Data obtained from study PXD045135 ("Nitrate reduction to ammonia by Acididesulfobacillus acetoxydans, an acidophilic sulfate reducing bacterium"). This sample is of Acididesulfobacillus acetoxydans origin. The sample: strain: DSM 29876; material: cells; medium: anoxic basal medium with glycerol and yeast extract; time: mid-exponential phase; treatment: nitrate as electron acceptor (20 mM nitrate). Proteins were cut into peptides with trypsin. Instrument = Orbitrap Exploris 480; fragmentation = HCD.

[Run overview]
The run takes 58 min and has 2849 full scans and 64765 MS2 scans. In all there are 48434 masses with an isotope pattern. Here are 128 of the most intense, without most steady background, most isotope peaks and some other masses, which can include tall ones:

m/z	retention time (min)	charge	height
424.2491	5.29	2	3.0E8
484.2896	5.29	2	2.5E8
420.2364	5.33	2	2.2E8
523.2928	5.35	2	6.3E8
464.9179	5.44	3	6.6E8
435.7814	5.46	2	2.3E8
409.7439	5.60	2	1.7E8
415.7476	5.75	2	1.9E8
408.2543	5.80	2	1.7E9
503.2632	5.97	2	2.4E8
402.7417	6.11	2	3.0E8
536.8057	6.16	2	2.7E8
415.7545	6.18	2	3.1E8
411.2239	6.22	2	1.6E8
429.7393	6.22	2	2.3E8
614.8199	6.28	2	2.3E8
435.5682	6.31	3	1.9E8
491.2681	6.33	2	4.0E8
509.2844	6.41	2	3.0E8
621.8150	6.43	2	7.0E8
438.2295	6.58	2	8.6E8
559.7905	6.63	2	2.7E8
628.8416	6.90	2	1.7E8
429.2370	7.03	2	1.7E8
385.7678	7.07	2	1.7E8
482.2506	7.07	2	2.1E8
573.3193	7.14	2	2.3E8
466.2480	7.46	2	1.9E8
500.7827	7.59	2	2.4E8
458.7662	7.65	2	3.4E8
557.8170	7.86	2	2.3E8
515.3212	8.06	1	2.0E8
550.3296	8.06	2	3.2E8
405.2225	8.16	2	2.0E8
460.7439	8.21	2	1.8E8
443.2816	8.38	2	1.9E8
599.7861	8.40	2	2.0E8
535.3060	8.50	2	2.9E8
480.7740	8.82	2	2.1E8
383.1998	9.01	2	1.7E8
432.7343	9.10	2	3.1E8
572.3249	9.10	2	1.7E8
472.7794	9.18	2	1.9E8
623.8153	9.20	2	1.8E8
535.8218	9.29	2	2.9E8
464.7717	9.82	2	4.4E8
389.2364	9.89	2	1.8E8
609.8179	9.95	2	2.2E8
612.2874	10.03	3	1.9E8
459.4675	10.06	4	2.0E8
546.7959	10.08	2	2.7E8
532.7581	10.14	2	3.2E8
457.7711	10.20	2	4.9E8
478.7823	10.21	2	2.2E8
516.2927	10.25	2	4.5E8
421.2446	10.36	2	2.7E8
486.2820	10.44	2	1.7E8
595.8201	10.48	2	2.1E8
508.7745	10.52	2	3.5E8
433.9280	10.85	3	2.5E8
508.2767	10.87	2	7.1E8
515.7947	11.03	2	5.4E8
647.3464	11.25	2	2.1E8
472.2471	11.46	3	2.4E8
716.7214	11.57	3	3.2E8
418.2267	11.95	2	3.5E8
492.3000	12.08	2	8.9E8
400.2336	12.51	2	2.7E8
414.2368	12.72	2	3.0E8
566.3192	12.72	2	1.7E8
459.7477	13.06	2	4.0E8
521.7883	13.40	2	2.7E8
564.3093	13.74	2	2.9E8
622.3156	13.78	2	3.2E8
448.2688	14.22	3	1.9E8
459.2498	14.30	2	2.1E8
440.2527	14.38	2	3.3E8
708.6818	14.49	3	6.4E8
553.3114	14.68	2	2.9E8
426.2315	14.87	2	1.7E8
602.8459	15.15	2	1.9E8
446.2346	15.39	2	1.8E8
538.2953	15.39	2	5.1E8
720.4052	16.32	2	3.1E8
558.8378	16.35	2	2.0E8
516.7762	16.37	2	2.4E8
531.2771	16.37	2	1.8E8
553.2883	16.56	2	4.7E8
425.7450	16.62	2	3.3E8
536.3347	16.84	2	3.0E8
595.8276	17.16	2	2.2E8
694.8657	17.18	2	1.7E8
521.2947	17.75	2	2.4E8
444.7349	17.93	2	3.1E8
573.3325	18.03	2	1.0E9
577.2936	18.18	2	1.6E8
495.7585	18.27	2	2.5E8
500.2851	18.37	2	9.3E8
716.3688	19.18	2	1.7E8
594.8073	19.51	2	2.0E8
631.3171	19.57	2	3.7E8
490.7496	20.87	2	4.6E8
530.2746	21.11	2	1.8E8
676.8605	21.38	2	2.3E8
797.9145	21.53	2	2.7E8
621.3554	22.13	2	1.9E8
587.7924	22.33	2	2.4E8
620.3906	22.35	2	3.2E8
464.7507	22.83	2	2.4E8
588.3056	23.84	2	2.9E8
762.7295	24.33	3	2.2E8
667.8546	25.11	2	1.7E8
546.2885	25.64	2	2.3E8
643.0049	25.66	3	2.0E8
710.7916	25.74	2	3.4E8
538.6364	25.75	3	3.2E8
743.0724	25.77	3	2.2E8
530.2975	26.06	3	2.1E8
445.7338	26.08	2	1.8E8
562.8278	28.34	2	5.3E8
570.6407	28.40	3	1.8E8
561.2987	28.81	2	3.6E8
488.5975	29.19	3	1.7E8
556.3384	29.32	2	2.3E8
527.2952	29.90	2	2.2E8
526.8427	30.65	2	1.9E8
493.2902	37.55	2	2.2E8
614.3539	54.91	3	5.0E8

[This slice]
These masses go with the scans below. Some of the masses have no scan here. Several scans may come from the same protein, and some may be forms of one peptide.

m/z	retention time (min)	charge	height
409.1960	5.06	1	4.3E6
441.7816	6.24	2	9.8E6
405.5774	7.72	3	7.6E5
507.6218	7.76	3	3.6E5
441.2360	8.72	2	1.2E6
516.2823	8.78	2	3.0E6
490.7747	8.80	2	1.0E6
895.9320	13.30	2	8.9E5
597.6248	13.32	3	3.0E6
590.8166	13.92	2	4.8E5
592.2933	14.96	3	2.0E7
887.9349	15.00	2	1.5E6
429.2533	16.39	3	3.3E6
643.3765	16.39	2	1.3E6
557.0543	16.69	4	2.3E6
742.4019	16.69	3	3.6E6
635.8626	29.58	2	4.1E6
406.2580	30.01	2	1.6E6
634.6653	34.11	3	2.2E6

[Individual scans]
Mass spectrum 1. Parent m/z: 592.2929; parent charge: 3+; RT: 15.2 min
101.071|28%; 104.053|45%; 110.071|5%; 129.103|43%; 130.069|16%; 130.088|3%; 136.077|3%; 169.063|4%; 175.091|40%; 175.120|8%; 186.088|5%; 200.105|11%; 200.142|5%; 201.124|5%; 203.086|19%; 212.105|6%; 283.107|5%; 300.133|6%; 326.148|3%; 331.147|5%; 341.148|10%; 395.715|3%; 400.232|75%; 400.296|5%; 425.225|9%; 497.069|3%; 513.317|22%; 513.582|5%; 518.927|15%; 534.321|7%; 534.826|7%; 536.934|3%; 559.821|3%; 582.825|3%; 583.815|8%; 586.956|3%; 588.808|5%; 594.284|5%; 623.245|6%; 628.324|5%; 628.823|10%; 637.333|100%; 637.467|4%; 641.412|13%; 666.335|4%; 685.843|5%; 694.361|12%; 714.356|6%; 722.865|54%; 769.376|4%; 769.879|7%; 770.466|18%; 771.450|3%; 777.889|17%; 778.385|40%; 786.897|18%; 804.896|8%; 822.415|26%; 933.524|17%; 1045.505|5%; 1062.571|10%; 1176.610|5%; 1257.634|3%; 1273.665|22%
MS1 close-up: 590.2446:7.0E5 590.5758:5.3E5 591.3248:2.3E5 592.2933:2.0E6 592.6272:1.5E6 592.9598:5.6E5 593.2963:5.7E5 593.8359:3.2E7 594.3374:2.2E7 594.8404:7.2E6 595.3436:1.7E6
Interpretation: MAQGNPNEYEKLPGAR (prob. 99%)
From: 4-hydroxy-tetrahydrodipicolinate reductase (dapB, A0A8S0Y3X2)
Identified fragments:
| m/z | ion |
|---|---|
| 637.33 | y11 2+ |
| 400.23 | y4 |
| 722.87 | y13 2+ |
| 104.05 | immonium M |
| 175.09 | a2 |
| 778.39 | y14-NH3 2+ |
| 101.07 | immonium Q |
| 822.42 | y15 2+ |
| 513.32 | y5 |
| 1273.67 | y11 |
| 203.09 | b2 |
| 786.90 | y14 2+ |
| 770.47 | y7 |
| 777.89 | y14-H2O 2+ |
| 933.52 | y8 |
| 641.41 | y6 |
| 694.36 | y12 2+ |
| 200.11 | internal AQ |
| 341.15 | internal PNE |
| 628.82 | y11-NH3 2+ |
| 1062.57 | y9 |
| 175.12 | y1 |
| 300.13 | internal QGN |
| 714.36 | y13-NH3 2+ |
| 212.11 | internal NP |
| 628.32 | y11-H2O 2+ |
| 588.81 | y10 2+ |
| 685.84 | y12-NH3 2+ |
| 331.15 | b3 |
| 186.09 | internal QG |
| 1176.61 | y10 |
| 136.08 | immonium Y |
| 326.15 | internal NPN |

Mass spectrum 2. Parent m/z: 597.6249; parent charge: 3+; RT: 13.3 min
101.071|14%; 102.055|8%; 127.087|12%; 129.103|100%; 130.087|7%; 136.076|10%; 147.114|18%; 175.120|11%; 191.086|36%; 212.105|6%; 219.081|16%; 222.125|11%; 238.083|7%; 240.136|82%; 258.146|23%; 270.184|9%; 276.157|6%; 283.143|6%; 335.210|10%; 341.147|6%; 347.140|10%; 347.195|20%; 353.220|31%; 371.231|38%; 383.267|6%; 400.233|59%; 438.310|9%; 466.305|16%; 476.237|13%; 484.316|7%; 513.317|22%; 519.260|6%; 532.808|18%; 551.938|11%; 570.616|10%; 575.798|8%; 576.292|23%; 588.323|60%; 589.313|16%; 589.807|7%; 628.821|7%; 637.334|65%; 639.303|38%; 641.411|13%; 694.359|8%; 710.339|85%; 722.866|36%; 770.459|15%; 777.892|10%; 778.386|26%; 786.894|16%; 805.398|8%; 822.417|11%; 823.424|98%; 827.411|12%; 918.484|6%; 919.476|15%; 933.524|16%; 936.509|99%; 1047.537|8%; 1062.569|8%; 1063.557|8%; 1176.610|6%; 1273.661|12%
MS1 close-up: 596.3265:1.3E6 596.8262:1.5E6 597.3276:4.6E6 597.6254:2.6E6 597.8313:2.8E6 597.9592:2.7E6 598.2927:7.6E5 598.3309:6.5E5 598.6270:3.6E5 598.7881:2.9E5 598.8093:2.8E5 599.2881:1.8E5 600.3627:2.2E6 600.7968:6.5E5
Relative to scan 1, this peptide measures about 16.00 Da heavier. The peaks in common include that scan's y9, y10, y11, y11 2+, y12 2+, y13 2+, y14 2+ and y15 2+. Moved by the same mass: scan 1's b2 to 219.08, b3 to 347.14.
Interpretation: M[Oxidation]AQGNPNEYEKLPGAR (prob. 99%)
From: 4-hydroxy-tetrahydrodipicolinate reductase (dapB, A0A8S0Y3X2)
Identified fragments:
| m/z | ion |
|---|---|
| 637.33 | y11 2+ |
| 400.23 | y4 |
| 191.09 | a2 |
| 722.87 | y13 2+ |
| 778.39 | y14-NH3 2+ |
| 576.29 | p-CH4SO 3+ |
| 513.32 | y5 |
| 786.89 | y14 2+ |
| 219.08 | b2 |
| 933.52 | y8 |
| 770.46 | y7 |
| 101.07 | immonium Q |
| 641.41 | y6 |
| 1273.66 | y11 |
| 175.12 | y1 |
| 822.42 | y15 2+ |
| 136.08 | immonium Y |
| 777.89 | y14-H2O 2+ |
| 347.14 | b3 |
| 694.36 | y12 2+ |
| 1062.57 | y9 |
| 102.06 | immonium E |
| 628.82 | y11-NH3 2+ |
| 341.15 | internal PNE |
| 1176.61 | y10 |
| 283.14 | b3-CH4SO |
Looks chimeric with: EKLLAYEAEK, 2+, precursor 597.33. Ions: y1 147.11, b2 258.15, y2 276.16, y3 347.20, b3 371.23, y4 476.24, b4 484.32, y5 639.30, y6 710.34, y7 823.42, y8 936.51, b9 1047.54

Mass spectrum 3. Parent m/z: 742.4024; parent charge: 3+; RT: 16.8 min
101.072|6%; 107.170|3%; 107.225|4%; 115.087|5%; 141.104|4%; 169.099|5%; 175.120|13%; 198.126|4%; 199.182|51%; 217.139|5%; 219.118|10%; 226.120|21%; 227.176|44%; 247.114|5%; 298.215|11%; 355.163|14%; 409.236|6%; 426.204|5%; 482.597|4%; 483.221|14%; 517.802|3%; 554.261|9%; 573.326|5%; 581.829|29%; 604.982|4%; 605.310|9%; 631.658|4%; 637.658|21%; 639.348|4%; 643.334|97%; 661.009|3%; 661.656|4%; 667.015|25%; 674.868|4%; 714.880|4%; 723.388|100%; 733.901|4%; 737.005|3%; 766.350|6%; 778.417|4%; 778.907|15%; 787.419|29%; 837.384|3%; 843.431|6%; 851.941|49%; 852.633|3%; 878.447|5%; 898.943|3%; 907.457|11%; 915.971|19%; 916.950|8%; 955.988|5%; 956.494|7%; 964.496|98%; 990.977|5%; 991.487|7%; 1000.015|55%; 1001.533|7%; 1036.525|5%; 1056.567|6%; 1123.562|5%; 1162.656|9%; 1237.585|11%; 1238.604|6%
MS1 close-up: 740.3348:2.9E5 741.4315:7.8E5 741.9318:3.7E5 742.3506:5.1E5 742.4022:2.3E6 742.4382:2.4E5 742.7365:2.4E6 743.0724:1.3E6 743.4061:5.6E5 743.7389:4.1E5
Interpretation: IIAPQEQPADQGGEILRPHR (prob. 99%)
From: Holliday junction branch migration complex subunit RuvB (ruvB, A0A8S0X5I6)
Identified fragments:
| m/z | ion |
|---|---|
| 723.39 | y13 2+ |
| 964.50 | y17 2+ |
| 643.33 | y17 3+ |
| 1000.02 | y18 2+ |
| 199.18 | a2 |
| 851.94 | y15 2+ |
| 227.18 | b2 |
| 581.83 | y10 2+ |
| 787.42 | y14 2+ |
| 667.02 | y18 3+ |
| 226.12 | internal PQ |
| 915.97 | y16 2+ |
| 778.91 | y14-NH3 2+ |
| 483.22 | internal PQEQ |
| 355.16 | internal PQE |
| 175.12 | y1 |
| 298.22 | b3 |
| 907.46 | y16-NH3 2+ |
| 1162.66 | y10 |
| 956.49 | y17-NH3 2+ isotope |
| 843.43 | y15-NH3 2+ |
| 1056.57 | y19 2+ |
| 101.07 | immonium Q |
| 409.24 | y3 |
| 169.10 | internal AP |
| 426.20 | internal APQE |
| 955.99 | y17-NH3 2+ |
| 674.87 | y12 2+ |
| 198.13 | internal PQ-CO |
| 639.35 | y11 2+ |
| 714.88 | y13-NH3 2+ |
| 778.42 | y14-H2O 2+ |
| 141.10 | internal AP-CO |
| 517.80 | y9 2+ |

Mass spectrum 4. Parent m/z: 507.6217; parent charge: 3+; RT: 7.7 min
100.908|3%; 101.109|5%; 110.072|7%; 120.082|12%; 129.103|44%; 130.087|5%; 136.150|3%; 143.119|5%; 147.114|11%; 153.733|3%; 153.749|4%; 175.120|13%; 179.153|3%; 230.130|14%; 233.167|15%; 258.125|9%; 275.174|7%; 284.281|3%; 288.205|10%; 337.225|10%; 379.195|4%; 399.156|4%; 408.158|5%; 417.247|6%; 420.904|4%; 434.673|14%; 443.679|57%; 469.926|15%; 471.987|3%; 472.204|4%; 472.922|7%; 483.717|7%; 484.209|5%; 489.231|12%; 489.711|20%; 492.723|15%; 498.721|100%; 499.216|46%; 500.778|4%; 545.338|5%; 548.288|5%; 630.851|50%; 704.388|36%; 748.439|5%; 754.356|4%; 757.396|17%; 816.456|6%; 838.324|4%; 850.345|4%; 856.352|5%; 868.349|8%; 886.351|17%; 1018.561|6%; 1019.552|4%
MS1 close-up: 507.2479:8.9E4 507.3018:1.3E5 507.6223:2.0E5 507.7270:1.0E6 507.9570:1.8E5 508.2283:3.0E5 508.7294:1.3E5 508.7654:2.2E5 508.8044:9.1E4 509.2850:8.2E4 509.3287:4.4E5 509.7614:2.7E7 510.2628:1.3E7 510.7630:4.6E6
Interpretation: LFGGKTEDKKEIR (prob. 99%)
From: CRISPR type III-associated RAMP protein Cmr6 (DEACI_0428, A0A8S0X0X0)
Identified fragments:
| m/z | ion |
|---|---|
| 630.85 | y11 2+ |
| 704.39 | y12 2+ |
| 233.17 | a2 |
| 469.93 | y12 3+ |
| 175.12 | y1 |
| 120.08 | immonium F |
| 337.23 | y5 2+ |
| 288.21 | y2 |
| 417.25 | y3 |
| 1018.56 | y8 |
| 545.34 | y4 |
| 101.11 | immonium K |
| 420.90 | y11 3+ |
| 500.78 | y8-H2O 2+ |

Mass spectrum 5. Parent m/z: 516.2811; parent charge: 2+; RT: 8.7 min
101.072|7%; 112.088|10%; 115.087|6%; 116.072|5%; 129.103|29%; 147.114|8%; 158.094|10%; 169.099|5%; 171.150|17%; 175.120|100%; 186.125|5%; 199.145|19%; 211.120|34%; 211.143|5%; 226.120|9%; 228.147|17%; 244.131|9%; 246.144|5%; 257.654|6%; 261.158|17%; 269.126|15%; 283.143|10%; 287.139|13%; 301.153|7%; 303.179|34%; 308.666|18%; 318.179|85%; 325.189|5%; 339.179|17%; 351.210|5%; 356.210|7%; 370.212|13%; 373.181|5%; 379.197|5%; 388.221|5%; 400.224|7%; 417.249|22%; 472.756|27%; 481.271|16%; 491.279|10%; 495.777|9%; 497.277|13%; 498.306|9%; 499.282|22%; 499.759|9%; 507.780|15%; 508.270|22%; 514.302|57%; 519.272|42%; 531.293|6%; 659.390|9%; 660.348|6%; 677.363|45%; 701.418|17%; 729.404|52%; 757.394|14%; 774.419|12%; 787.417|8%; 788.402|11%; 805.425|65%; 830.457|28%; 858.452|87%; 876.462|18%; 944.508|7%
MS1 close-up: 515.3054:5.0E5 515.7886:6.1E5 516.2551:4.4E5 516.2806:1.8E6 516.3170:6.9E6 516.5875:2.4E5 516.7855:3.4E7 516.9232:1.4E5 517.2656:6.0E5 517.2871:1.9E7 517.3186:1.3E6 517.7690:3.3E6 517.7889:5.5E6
Interpretation: SGLDKIDQR (prob. 99%)
From: Holliday junction branch migration complex subunit RuvB (ruvB, A0A8S0X5I6)
Identified fragments:
| m/z | ion |
|---|---|
| 175.12 | y1 |
| 303.18 | y2 |
| 472.76 | y8 2+ |
| 757.39 | y6-NH3 |
| 774.42 | y6 |
| 112.09 | immonium R-NH3 |
| 158.09 | y1-NH3 |
| 659.39 | y5 |
| 101.07 | immonium Q |
| 944.51 | y8 |
| 531.29 | y4 |
| 379.20 | y6-NH3 2+ |
| 373.18 | b4 |
Looks chimeric with: ARQYPLER, 2+, precursor 516.79. Ions: b2 228.15, y3 417.25, y4 514.30, b4 519.27, y5 677.36, b6 729.40, y6 805.43, b7 858.45

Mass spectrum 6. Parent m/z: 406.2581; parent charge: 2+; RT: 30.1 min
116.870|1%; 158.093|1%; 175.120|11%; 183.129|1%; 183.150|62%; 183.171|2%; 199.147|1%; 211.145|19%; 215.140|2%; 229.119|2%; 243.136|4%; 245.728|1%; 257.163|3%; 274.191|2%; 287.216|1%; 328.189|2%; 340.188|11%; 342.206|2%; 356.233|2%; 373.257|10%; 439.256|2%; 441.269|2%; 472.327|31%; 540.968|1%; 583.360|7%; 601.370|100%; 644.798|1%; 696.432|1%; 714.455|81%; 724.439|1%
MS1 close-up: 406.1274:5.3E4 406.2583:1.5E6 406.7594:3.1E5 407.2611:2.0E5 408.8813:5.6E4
Interpretation: not identified

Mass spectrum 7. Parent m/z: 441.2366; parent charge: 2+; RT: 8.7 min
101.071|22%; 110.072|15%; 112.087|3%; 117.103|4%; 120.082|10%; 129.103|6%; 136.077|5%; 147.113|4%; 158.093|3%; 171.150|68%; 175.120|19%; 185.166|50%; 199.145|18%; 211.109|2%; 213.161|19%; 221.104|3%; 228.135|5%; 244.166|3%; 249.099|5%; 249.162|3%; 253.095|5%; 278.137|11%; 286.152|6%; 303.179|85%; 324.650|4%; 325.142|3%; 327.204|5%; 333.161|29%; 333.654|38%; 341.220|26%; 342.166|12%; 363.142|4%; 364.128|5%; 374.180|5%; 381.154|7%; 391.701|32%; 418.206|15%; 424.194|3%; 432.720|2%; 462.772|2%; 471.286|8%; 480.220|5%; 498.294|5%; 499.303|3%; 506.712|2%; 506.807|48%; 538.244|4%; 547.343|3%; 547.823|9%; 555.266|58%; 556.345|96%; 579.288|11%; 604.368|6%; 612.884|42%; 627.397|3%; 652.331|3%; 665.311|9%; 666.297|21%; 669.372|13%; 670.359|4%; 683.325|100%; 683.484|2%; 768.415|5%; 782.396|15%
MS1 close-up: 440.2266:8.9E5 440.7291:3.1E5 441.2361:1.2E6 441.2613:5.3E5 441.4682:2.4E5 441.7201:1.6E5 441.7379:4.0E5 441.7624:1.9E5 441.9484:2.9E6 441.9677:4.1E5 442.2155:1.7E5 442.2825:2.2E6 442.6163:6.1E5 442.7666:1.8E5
Interpretation: VVQHDQR (prob. 99%)
From: CRISPR type III-associated RAMP protein Cmr6 (DEACI_0428, A0A8S0X0X0)
Identified fragments:
| m/z | ion |
|---|---|
| 683.33 | y5 |
| 303.18 | y2 |
| 171.15 | a2 |
| 555.27 | y4 |
| 333.65 | y5-NH3 2+ |
| 391.70 | y6 2+ |
| 333.16 | y5-H2O 2+ |
| 101.07 | immonium Q |
| 666.30 | y5-NH3 |
| 175.12 | y1 |
| 199.15 | b2 |
| 782.40 | y6 |
| 110.07 | immonium H |
| 418.21 | y3 |
| 342.17 | y5 2+ |
| 278.14 | y4 2+ |
| 579.29 | b5 |
| 665.31 | y5-H2O |
| 381.15 | internal QHD |
| 286.15 | y2-NH3 |
| 480.22 | internal VQHD |
| 228.14 | internal VQ |
| 327.20 | b3 |
| 253.10 | internal HD |
| 538.24 | y4-NH3 |
| 112.09 | immonium R-NH3 |
| 158.09 | y1-NH3 |
| 432.72 | p-NH3 2+ |

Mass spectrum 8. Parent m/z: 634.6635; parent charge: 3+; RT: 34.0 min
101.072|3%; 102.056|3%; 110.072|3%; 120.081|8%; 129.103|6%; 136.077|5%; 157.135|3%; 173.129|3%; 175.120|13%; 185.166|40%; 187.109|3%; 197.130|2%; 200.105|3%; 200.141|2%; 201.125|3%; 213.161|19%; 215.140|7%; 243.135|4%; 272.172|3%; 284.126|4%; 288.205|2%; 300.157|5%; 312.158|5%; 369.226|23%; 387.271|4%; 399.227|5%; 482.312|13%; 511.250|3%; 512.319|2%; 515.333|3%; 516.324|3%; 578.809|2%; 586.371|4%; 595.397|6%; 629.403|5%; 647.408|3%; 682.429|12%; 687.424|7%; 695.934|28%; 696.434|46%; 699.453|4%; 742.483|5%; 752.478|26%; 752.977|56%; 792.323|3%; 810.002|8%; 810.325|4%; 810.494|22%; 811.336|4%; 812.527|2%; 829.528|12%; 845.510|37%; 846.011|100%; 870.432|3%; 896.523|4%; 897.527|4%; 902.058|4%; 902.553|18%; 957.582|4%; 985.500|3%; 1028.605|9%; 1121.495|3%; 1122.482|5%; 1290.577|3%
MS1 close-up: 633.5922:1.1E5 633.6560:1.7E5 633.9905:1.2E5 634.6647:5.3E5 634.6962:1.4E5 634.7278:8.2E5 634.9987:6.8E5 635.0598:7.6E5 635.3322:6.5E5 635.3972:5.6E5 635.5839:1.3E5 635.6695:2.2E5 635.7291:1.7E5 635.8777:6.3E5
Interpretation: GPEFSYEPVDVSLIPPR (prob. 99%)
From: succinate dehydrogenase (DEACI_2530, A0A8S0X5Q6)
Identified fragments:
| m/z | ion |
|---|---|
| 369.23 | y3 |
| 175.12 | y1 |
| 482.31 | y4 |
| 682.43 | y6 |
| 120.08 | immonium F |
| 595.40 | y5 |
| 136.08 | immonium Y |
| 284.13 | b3 |
| 810.33 | b7 |
| 896.52 | y8 |
| 1121.50 | b10 |
| 272.17 | y2 |
| 792.32 | b7-H2O |
| 102.06 | immonium E |

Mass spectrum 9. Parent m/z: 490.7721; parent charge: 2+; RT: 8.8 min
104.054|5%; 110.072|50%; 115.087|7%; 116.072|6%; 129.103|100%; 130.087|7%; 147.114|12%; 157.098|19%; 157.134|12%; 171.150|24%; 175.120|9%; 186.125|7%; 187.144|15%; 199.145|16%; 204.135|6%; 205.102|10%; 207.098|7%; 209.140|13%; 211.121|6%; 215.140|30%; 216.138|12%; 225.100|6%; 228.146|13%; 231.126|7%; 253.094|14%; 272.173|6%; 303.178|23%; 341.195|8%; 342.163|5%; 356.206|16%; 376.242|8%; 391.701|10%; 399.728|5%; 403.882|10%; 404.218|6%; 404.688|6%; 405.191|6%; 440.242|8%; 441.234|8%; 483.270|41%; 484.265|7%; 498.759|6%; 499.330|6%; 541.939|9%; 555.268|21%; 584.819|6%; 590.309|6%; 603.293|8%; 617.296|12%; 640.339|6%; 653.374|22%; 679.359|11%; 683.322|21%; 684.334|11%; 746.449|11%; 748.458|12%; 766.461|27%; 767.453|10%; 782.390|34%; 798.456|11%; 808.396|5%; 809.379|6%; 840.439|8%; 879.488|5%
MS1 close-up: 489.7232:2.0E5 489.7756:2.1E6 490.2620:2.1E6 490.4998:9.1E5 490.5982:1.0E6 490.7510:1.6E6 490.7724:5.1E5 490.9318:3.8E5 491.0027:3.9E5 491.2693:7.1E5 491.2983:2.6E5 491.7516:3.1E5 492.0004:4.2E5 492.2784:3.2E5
Against scan 7, this peptide measures about 99.07 Da heavier. The peaks in common include scan 7's b2, y1, y2, y4, y5, y5 2+, y6 and y6 2+.
Interpretation: VVVQHDQR (prob. 99%)
From: CRISPR type III-associated RAMP protein Cmr6 (DEACI_0428, A0A8S0X0X0)
Identified fragments:
| m/z | ion |
|---|---|
| 110.07 | immonium H |
| 782.39 | y6 |
| 171.15 | a2 |
| 303.18 | y2 |
| 683.32 | y5 |
| 555.27 | y4 |
| 199.15 | b2 |
| 391.70 | y6 2+ |
| 175.12 | y1 |
| 441.23 | y7 2+ |
| 342.16 | y5 2+ |

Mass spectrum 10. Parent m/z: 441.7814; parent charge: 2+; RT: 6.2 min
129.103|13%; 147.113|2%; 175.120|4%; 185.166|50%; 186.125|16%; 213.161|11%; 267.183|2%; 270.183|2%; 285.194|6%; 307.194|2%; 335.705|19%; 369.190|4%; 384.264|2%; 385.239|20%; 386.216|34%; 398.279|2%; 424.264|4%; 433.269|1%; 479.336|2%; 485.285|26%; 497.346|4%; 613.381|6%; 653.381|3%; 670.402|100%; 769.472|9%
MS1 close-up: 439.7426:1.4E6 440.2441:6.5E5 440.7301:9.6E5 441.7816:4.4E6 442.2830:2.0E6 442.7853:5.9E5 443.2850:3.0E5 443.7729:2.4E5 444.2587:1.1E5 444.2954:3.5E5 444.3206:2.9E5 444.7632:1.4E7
Interpretation: LVGKVPNR (prob. 99%)
From: Redox-active disulfide protein 2 (DEACI_1448, A0A8S0XX63)
Identified fragments:
| m/z | ion |
|---|---|
| 670.40 | y6 |
| 185.17 | a2 |
| 386.22 | y3 |
| 485.29 | y4 |
| 385.24 | y7 2+ |
| 335.71 | y6 2+ |
| 186.13 | internal GK |
| 213.16 | b2 |
| 769.47 | y7 |
| 613.38 | y5 |
| 285.19 | internal VGK |
| 175.12 | y1 |
| 497.35 | b5 |
| 369.19 | y3-NH3 |
| 653.38 | y6-NH3 |
| 384.26 | internal VGKV |
| 307.19 | y5 2+ |
| 270.18 | b3 |
| 398.28 | b4 |
| 479.34 | b5-H2O |
| 433.27 | p-NH3 2+ |

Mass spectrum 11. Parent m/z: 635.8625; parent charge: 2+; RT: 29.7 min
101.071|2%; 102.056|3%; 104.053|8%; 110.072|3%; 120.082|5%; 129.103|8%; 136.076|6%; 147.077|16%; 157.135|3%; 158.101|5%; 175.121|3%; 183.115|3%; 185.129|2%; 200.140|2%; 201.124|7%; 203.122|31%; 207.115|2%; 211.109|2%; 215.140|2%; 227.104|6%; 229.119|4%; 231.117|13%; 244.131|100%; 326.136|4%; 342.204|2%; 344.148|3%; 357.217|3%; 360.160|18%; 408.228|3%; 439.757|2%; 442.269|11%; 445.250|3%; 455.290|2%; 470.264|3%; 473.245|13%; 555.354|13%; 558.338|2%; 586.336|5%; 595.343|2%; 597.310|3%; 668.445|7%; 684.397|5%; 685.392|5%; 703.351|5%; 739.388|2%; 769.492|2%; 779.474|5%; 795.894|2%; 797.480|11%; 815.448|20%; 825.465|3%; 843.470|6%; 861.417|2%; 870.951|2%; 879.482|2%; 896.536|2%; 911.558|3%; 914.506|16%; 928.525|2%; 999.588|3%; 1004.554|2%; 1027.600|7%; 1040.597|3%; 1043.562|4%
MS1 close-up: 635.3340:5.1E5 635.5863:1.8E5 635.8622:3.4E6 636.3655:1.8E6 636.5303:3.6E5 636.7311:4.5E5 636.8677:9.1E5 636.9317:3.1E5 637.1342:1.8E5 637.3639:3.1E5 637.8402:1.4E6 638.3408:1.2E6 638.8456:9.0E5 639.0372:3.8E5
Interpretation: MVEILKEALPQ (prob. 99%)
From: Redox-active disulfide protein 2 (DEACI_1448, A0A8S0XX63)
Identified fragments:
| m/z | ion |
|---|---|
| 244.13 | y2 |
| 203.12 | a2 |
| 360.16 | b3 |
| 914.51 | b8 |
| 147.08 | y1 |
| 231.12 | b2 |
| 473.25 | b4 |
| 442.27 | internal LKEA |
| 104.05 | immonium M |
| 1027.60 | b9 |
| 201.12 | internal VE-CO |
| 843.47 | b7 |
| 227.10 | y2-NH3 |
| 685.39 | y6 |
| 229.12 | internal VE |
| 357.22 | y3 |
| 1040.60 | y9 |
| 825.47 | b7-H2O |
| 911.56 | y8 |
| 445.25 | a4 |
| 157.14 | internal AL-CO |
| 102.06 | immonium E |
| 211.11 | internal VE-H2O |
| 342.20 | internal VEI |
| 101.07 | immonium Q |
| 185.13 | internal AL |
| 455.29 | internal VEIL |

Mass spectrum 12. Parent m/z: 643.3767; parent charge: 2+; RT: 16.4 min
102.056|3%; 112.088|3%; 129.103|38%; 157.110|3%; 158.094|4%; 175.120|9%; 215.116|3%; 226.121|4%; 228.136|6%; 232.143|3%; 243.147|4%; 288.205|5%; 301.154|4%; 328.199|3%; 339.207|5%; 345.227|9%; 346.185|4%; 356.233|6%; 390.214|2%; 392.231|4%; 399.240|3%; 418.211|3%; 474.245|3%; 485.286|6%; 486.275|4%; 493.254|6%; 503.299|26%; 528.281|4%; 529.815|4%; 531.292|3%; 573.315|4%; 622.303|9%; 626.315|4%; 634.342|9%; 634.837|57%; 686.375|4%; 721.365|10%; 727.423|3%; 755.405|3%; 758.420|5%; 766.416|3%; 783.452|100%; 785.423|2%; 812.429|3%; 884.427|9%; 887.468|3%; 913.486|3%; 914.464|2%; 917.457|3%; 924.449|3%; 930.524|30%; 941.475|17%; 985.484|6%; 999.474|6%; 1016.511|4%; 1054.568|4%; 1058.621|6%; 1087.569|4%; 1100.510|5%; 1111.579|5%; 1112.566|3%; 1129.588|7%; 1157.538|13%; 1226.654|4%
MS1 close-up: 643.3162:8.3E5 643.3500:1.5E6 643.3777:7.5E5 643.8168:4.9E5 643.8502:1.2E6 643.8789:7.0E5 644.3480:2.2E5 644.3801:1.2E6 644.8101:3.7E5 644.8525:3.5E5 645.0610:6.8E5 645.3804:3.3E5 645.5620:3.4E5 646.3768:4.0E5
Interpretation: LNKFPLVQNGR (prob. 99%)
From: CRISPR type III-associated RAMP protein Cmr6 (DEACI_0428, A0A8S0X0X0)
Identified fragments:
| m/z | ion |
|---|---|
| 783.45 | y7 |
| 930.52 | y8 |
| 503.30 | b4 |
| 175.12 | y1 |
| 1058.62 | y9 |
| 485.29 | b4-H2O |
| 228.14 | b2 |
| 356.23 | b3 |
| 339.21 | b3-NH3 |
| 346.19 | y3 |
| 243.15 | internal NK |
| 158.09 | y1-NH3 |
| 486.28 | b4-NH3 |
| 392.23 | y7 2+ |
| 529.82 | y9 2+ |
| 573.32 | y5 |
| 157.11 | y1-H2O |
| 232.14 | y2 |
| 474.25 | y4 |
| 913.49 | y8-NH3 |
| 215.12 | y2-NH3 |
| 112.09 | immonium R-NH3 |
| 390.21 | internal NKF |
Looks chimeric with: RLEENIGELGR, 2+, precursor 643.35. Ions: y3 345.23, b3 399.24, b4 528.28, y5 531.29, y7 758.42, b7 812.43, y8 887.47, b8 941.48, y9 1016.51, b9 1054.57, b10 1111.58, y10 1129.59

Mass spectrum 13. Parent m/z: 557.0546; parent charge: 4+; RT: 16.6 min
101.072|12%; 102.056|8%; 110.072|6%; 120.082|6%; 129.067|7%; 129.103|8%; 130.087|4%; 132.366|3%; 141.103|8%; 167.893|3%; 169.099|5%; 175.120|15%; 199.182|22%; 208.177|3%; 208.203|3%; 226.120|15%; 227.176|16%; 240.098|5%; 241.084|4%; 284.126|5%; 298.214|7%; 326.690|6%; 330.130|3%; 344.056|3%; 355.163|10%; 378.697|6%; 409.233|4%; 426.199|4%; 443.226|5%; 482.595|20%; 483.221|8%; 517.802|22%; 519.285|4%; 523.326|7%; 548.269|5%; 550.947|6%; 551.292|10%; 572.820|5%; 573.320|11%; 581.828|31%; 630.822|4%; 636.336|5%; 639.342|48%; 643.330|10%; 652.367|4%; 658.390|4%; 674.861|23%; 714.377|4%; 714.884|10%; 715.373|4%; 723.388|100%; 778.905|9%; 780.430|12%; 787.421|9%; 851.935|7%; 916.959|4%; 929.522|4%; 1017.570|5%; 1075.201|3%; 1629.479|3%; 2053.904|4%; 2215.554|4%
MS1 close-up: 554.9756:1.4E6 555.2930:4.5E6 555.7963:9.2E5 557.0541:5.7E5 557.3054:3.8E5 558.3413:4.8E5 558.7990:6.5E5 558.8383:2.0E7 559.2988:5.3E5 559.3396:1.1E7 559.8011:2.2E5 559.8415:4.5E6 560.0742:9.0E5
Same neutral mass as scan 3, in a different charge state and at about the same time. Recurring here: that scan's y9 2+, y10 2+, y11 2+, y12 2+, y13 2+, y14 2+, y15 2+ and y17 3+.
Interpretation: IIAPQEQPADQGGEILRPHR (prob. 99%)
From: Holliday junction branch migration complex subunit RuvB (ruvB, A0A8S0X5I6)
Identified fragments:
| m/z | ion |
|---|---|
| 723.39 | y13 2+ |
| 639.34 | y11 2+ |
| 581.83 | y10 2+ |
| 674.86 | y12 2+ |
| 199.18 | a2 |
| 517.80 | y9 2+ |
| 482.60 | y13 3+ |
| 227.18 | b2 |
| 226.12 | internal PQ |
| 175.12 | y1 |
| 101.07 | immonium Q |
| 780.43 | b7 |
| 573.32 | y10-NH3 2+ |
| 643.33 | y17 3+ |
| 355.16 | internal PQE |
| 787.42 | y14 2+ |
| 778.91 | y14-NH3 2+ |
| 483.22 | internal PQEQ |
| 102.06 | immonium E |
| 141.10 | internal AP-CO |
| 851.94 | y15 2+ |
| 298.21 | b3 |
| 523.33 | b5 |
| 110.07 | immonium H |
| 284.13 | internal PAD |
| 169.10 | internal AP |
| 1017.57 | y9-NH3 |
| 572.82 | y10-H2O 2+ |
| 409.23 | y3 |
| 652.37 | b6 |
| 426.20 | internal APQE |
| 714.38 | y13-H2O 2+ |

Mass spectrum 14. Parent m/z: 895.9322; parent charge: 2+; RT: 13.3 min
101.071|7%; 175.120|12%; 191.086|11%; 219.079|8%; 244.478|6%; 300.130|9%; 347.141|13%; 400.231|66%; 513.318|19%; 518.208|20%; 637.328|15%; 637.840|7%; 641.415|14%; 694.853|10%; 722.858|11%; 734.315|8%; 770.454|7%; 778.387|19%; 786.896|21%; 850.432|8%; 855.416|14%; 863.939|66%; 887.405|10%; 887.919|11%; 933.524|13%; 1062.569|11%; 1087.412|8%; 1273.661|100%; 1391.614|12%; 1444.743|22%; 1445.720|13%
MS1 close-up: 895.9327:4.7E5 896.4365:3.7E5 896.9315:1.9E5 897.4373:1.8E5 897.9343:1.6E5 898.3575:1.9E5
The same neutral mass as scan 2, in a different charge state and at about the same time. Recurring here: scan 2's y6, y7, y8, y9, y11, y11 2+, y13 2+ and y14 2+.
Interpretation: M[Oxidation]AQGNPNEYEKLPGAR (prob. 99%)
From: 4-hydroxy-tetrahydrodipicolinate reductase (dapB, A0A8S0Y3X2)
Identified fragments:
| m/z | ion |
|---|---|
| 1273.66 | y11 |
| 400.23 | y4 |
| 863.94 | p-CH4SO 2+ |
| 1444.74 | y13 |
| 786.90 | y14 2+ |
| 518.21 | b5 |
| 778.39 | y14-NH3 2+ |
| 513.32 | y5 |
| 637.33 | y11 2+ |
| 641.42 | y6 |
| 933.52 | y8 |
| 347.14 | b3 |
| 1391.61 | b12 |
| 175.12 | y1 |
| 191.09 | a2 |
| 722.86 | y13 2+ |
| 1062.57 | y9 |
| 887.41 | p-NH3 2+ |
| 300.13 | internal QGN |
| 219.08 | b2 |
| 770.45 | y7 |
| 101.07 | immonium Q |

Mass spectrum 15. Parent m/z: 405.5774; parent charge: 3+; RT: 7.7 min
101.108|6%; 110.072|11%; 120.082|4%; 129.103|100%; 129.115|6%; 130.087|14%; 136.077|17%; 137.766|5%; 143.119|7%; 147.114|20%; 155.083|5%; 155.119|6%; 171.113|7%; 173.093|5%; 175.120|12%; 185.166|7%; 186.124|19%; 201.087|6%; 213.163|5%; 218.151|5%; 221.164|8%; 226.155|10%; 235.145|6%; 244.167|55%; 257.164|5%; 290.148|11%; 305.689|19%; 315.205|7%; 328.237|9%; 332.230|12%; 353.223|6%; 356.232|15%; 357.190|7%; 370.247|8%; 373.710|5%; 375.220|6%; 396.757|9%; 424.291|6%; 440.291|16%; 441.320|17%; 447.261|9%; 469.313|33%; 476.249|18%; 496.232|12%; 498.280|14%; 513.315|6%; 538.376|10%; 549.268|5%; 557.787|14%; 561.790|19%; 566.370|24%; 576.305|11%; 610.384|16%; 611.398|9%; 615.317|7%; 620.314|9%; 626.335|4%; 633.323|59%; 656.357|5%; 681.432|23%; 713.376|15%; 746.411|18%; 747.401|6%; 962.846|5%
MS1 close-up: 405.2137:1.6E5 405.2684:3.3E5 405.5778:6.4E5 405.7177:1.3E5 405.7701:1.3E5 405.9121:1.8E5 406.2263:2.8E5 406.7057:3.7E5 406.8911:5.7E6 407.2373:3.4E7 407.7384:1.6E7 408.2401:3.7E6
Interpretation: GKGIILGEDGKK (prob. 99%)
From: CRISPR type III-associated RAMP protein Cmr6 (DEACI_0428, A0A8S0X0X0)
Identified fragments:
| m/z | ion |
|---|---|
| 129.10 | y1-H2O |
| 633.32 | y6 |
| 469.31 | b5 |
| 147.11 | y1 |
| 186.12 | b2 |
| 746.41 | y7 |
| 441.32 | a5 |
| 356.23 | b4 |
| 130.09 | y1-NH3 |
| 332.23 | y3 |
| 576.31 | y5 |
| 226.16 | b5-H2O 2+ |
| 328.24 | a4 |
| 447.26 | y4 |
| 615.32 | y6-H2O |
| 315.21 | y3-NH3 |
| 101.11 | immonium K |
| 373.71 | y7 2+ |
Looks chimeric with: KAGIPVPK, 2+, precursor 405.27. Ions: y2 244.17, b3 257.16, b4 370.25, y4 440.29, b6 566.37, y7 681.43

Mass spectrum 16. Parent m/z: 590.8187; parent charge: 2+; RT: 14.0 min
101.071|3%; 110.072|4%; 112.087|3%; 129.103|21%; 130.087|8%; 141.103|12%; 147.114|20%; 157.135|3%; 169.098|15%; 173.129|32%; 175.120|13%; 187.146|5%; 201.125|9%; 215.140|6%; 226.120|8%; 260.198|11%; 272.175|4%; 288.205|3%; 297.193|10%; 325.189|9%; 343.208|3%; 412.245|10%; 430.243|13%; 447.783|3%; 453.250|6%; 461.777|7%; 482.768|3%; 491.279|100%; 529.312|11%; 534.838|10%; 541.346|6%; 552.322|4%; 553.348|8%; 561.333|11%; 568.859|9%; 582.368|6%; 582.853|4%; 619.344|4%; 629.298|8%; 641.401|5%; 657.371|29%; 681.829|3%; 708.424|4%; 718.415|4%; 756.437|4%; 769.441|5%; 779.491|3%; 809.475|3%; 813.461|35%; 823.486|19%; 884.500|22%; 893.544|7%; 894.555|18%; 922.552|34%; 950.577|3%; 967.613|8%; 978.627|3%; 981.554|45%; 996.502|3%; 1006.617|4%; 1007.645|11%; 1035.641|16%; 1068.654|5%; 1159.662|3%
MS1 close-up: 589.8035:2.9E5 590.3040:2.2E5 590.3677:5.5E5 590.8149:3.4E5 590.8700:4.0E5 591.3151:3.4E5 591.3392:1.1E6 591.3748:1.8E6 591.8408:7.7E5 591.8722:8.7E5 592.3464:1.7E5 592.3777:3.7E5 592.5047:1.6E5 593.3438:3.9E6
Interpretation: LADYVGQSTVK (prob. 90%)
From: Holliday junction branch migration complex subunit RuvB (ruvB, A0A8S0X5I6)
Identified fragments:
| m/z | ion |
|---|---|
| 129.10 | y1-H2O |
| 147.11 | y1 |
| 130.09 | y1-NH3 |
| 619.34 | y6 |
| 718.42 | y7 |
| 101.07 | immonium Q |
| 157.14 | a2 |
| 996.50 | y9 |
Looks chimeric with: TVPAGVQVSAPR, 2+, precursor 591.34. Ions: y1 175.12, b2 201.13, y3 343.21, y4 430.24, y5 529.31, y6 657.37, y7 756.44, y8 813.46, y9 884.50, y10 981.55

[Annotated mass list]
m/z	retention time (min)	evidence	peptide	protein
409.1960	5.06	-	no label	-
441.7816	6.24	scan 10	LVGKVPNR	Redox-active disulfide protein 2 (A0A8S0XX63)
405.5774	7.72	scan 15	GKGIILGEDGKK	CRISPR type III-associated RAMP protein Cmr6 (A0A8S0X0X0)
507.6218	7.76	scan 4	LFGGKTEDKKEIR	CRISPR type III-associated RAMP protein Cmr6 (A0A8S0X0X0)
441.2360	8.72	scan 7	VVQHDQR	CRISPR type III-associated RAMP protein Cmr6 (A0A8S0X0X0)
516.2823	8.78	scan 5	SGLDKIDQR	ruvB
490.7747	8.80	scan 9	VVVQHDQR	CRISPR type III-associated RAMP protein Cmr6 (A0A8S0X0X0)
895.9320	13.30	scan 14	M[Oxidation]AQGNPNEYEKLPGAR	dapB
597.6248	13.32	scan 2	M[Oxidation]AQGNPNEYEKLPGAR	dapB
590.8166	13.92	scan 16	LADYVGQSTVK	ruvB
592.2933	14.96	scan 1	MAQGNPNEYEKLPGAR	dapB
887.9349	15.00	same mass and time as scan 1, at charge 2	MAQGNPNEYEKLPGAR	dapB
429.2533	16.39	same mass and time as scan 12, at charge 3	LNKFPLVQNGR	CRISPR type III-associated RAMP protein Cmr6 (A0A8S0X0X0)
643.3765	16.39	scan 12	LNKFPLVQNGR	CRISPR type III-associated RAMP protein Cmr6 (A0A8S0X0X0)
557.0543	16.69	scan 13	IIAPQEQPADQGGEILRPHR	ruvB
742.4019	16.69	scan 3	IIAPQEQPADQGGEILRPHR	ruvB
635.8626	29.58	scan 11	MVEILKEALPQ	Redox-active disulfide protein 2 (A0A8S0XX63)
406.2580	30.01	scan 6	no label	-
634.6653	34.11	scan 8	GPEFSYEPVDVSLIPPR	succinate dehydrogenase (A0A8S0X5Q6)

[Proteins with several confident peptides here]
- Scans 3, 5, 13 and 16: 3 peptides of Holliday junction branch migration complex subunit RuvB (ruvB, A0A8S0X5I6). These scans cover residues 5-35 and 256-264 of its 342 residues.
- Scans 4, 7, 9, 12 and 15: 5 peptides of CRISPR type III-associated RAMP protein Cmr6 (DEACI_0428, A0A8S0X0X0). These scans cover residues 19-30, 162-172, 182-189 and 323-335 of its 445 residues.
- Scans 10 and 11: 2 peptides of Redox-active disulfide protein 2 (DEACI_1448, A0A8S0XX63). These scans cover residues 61-68 and 71-81 of its 81 residues.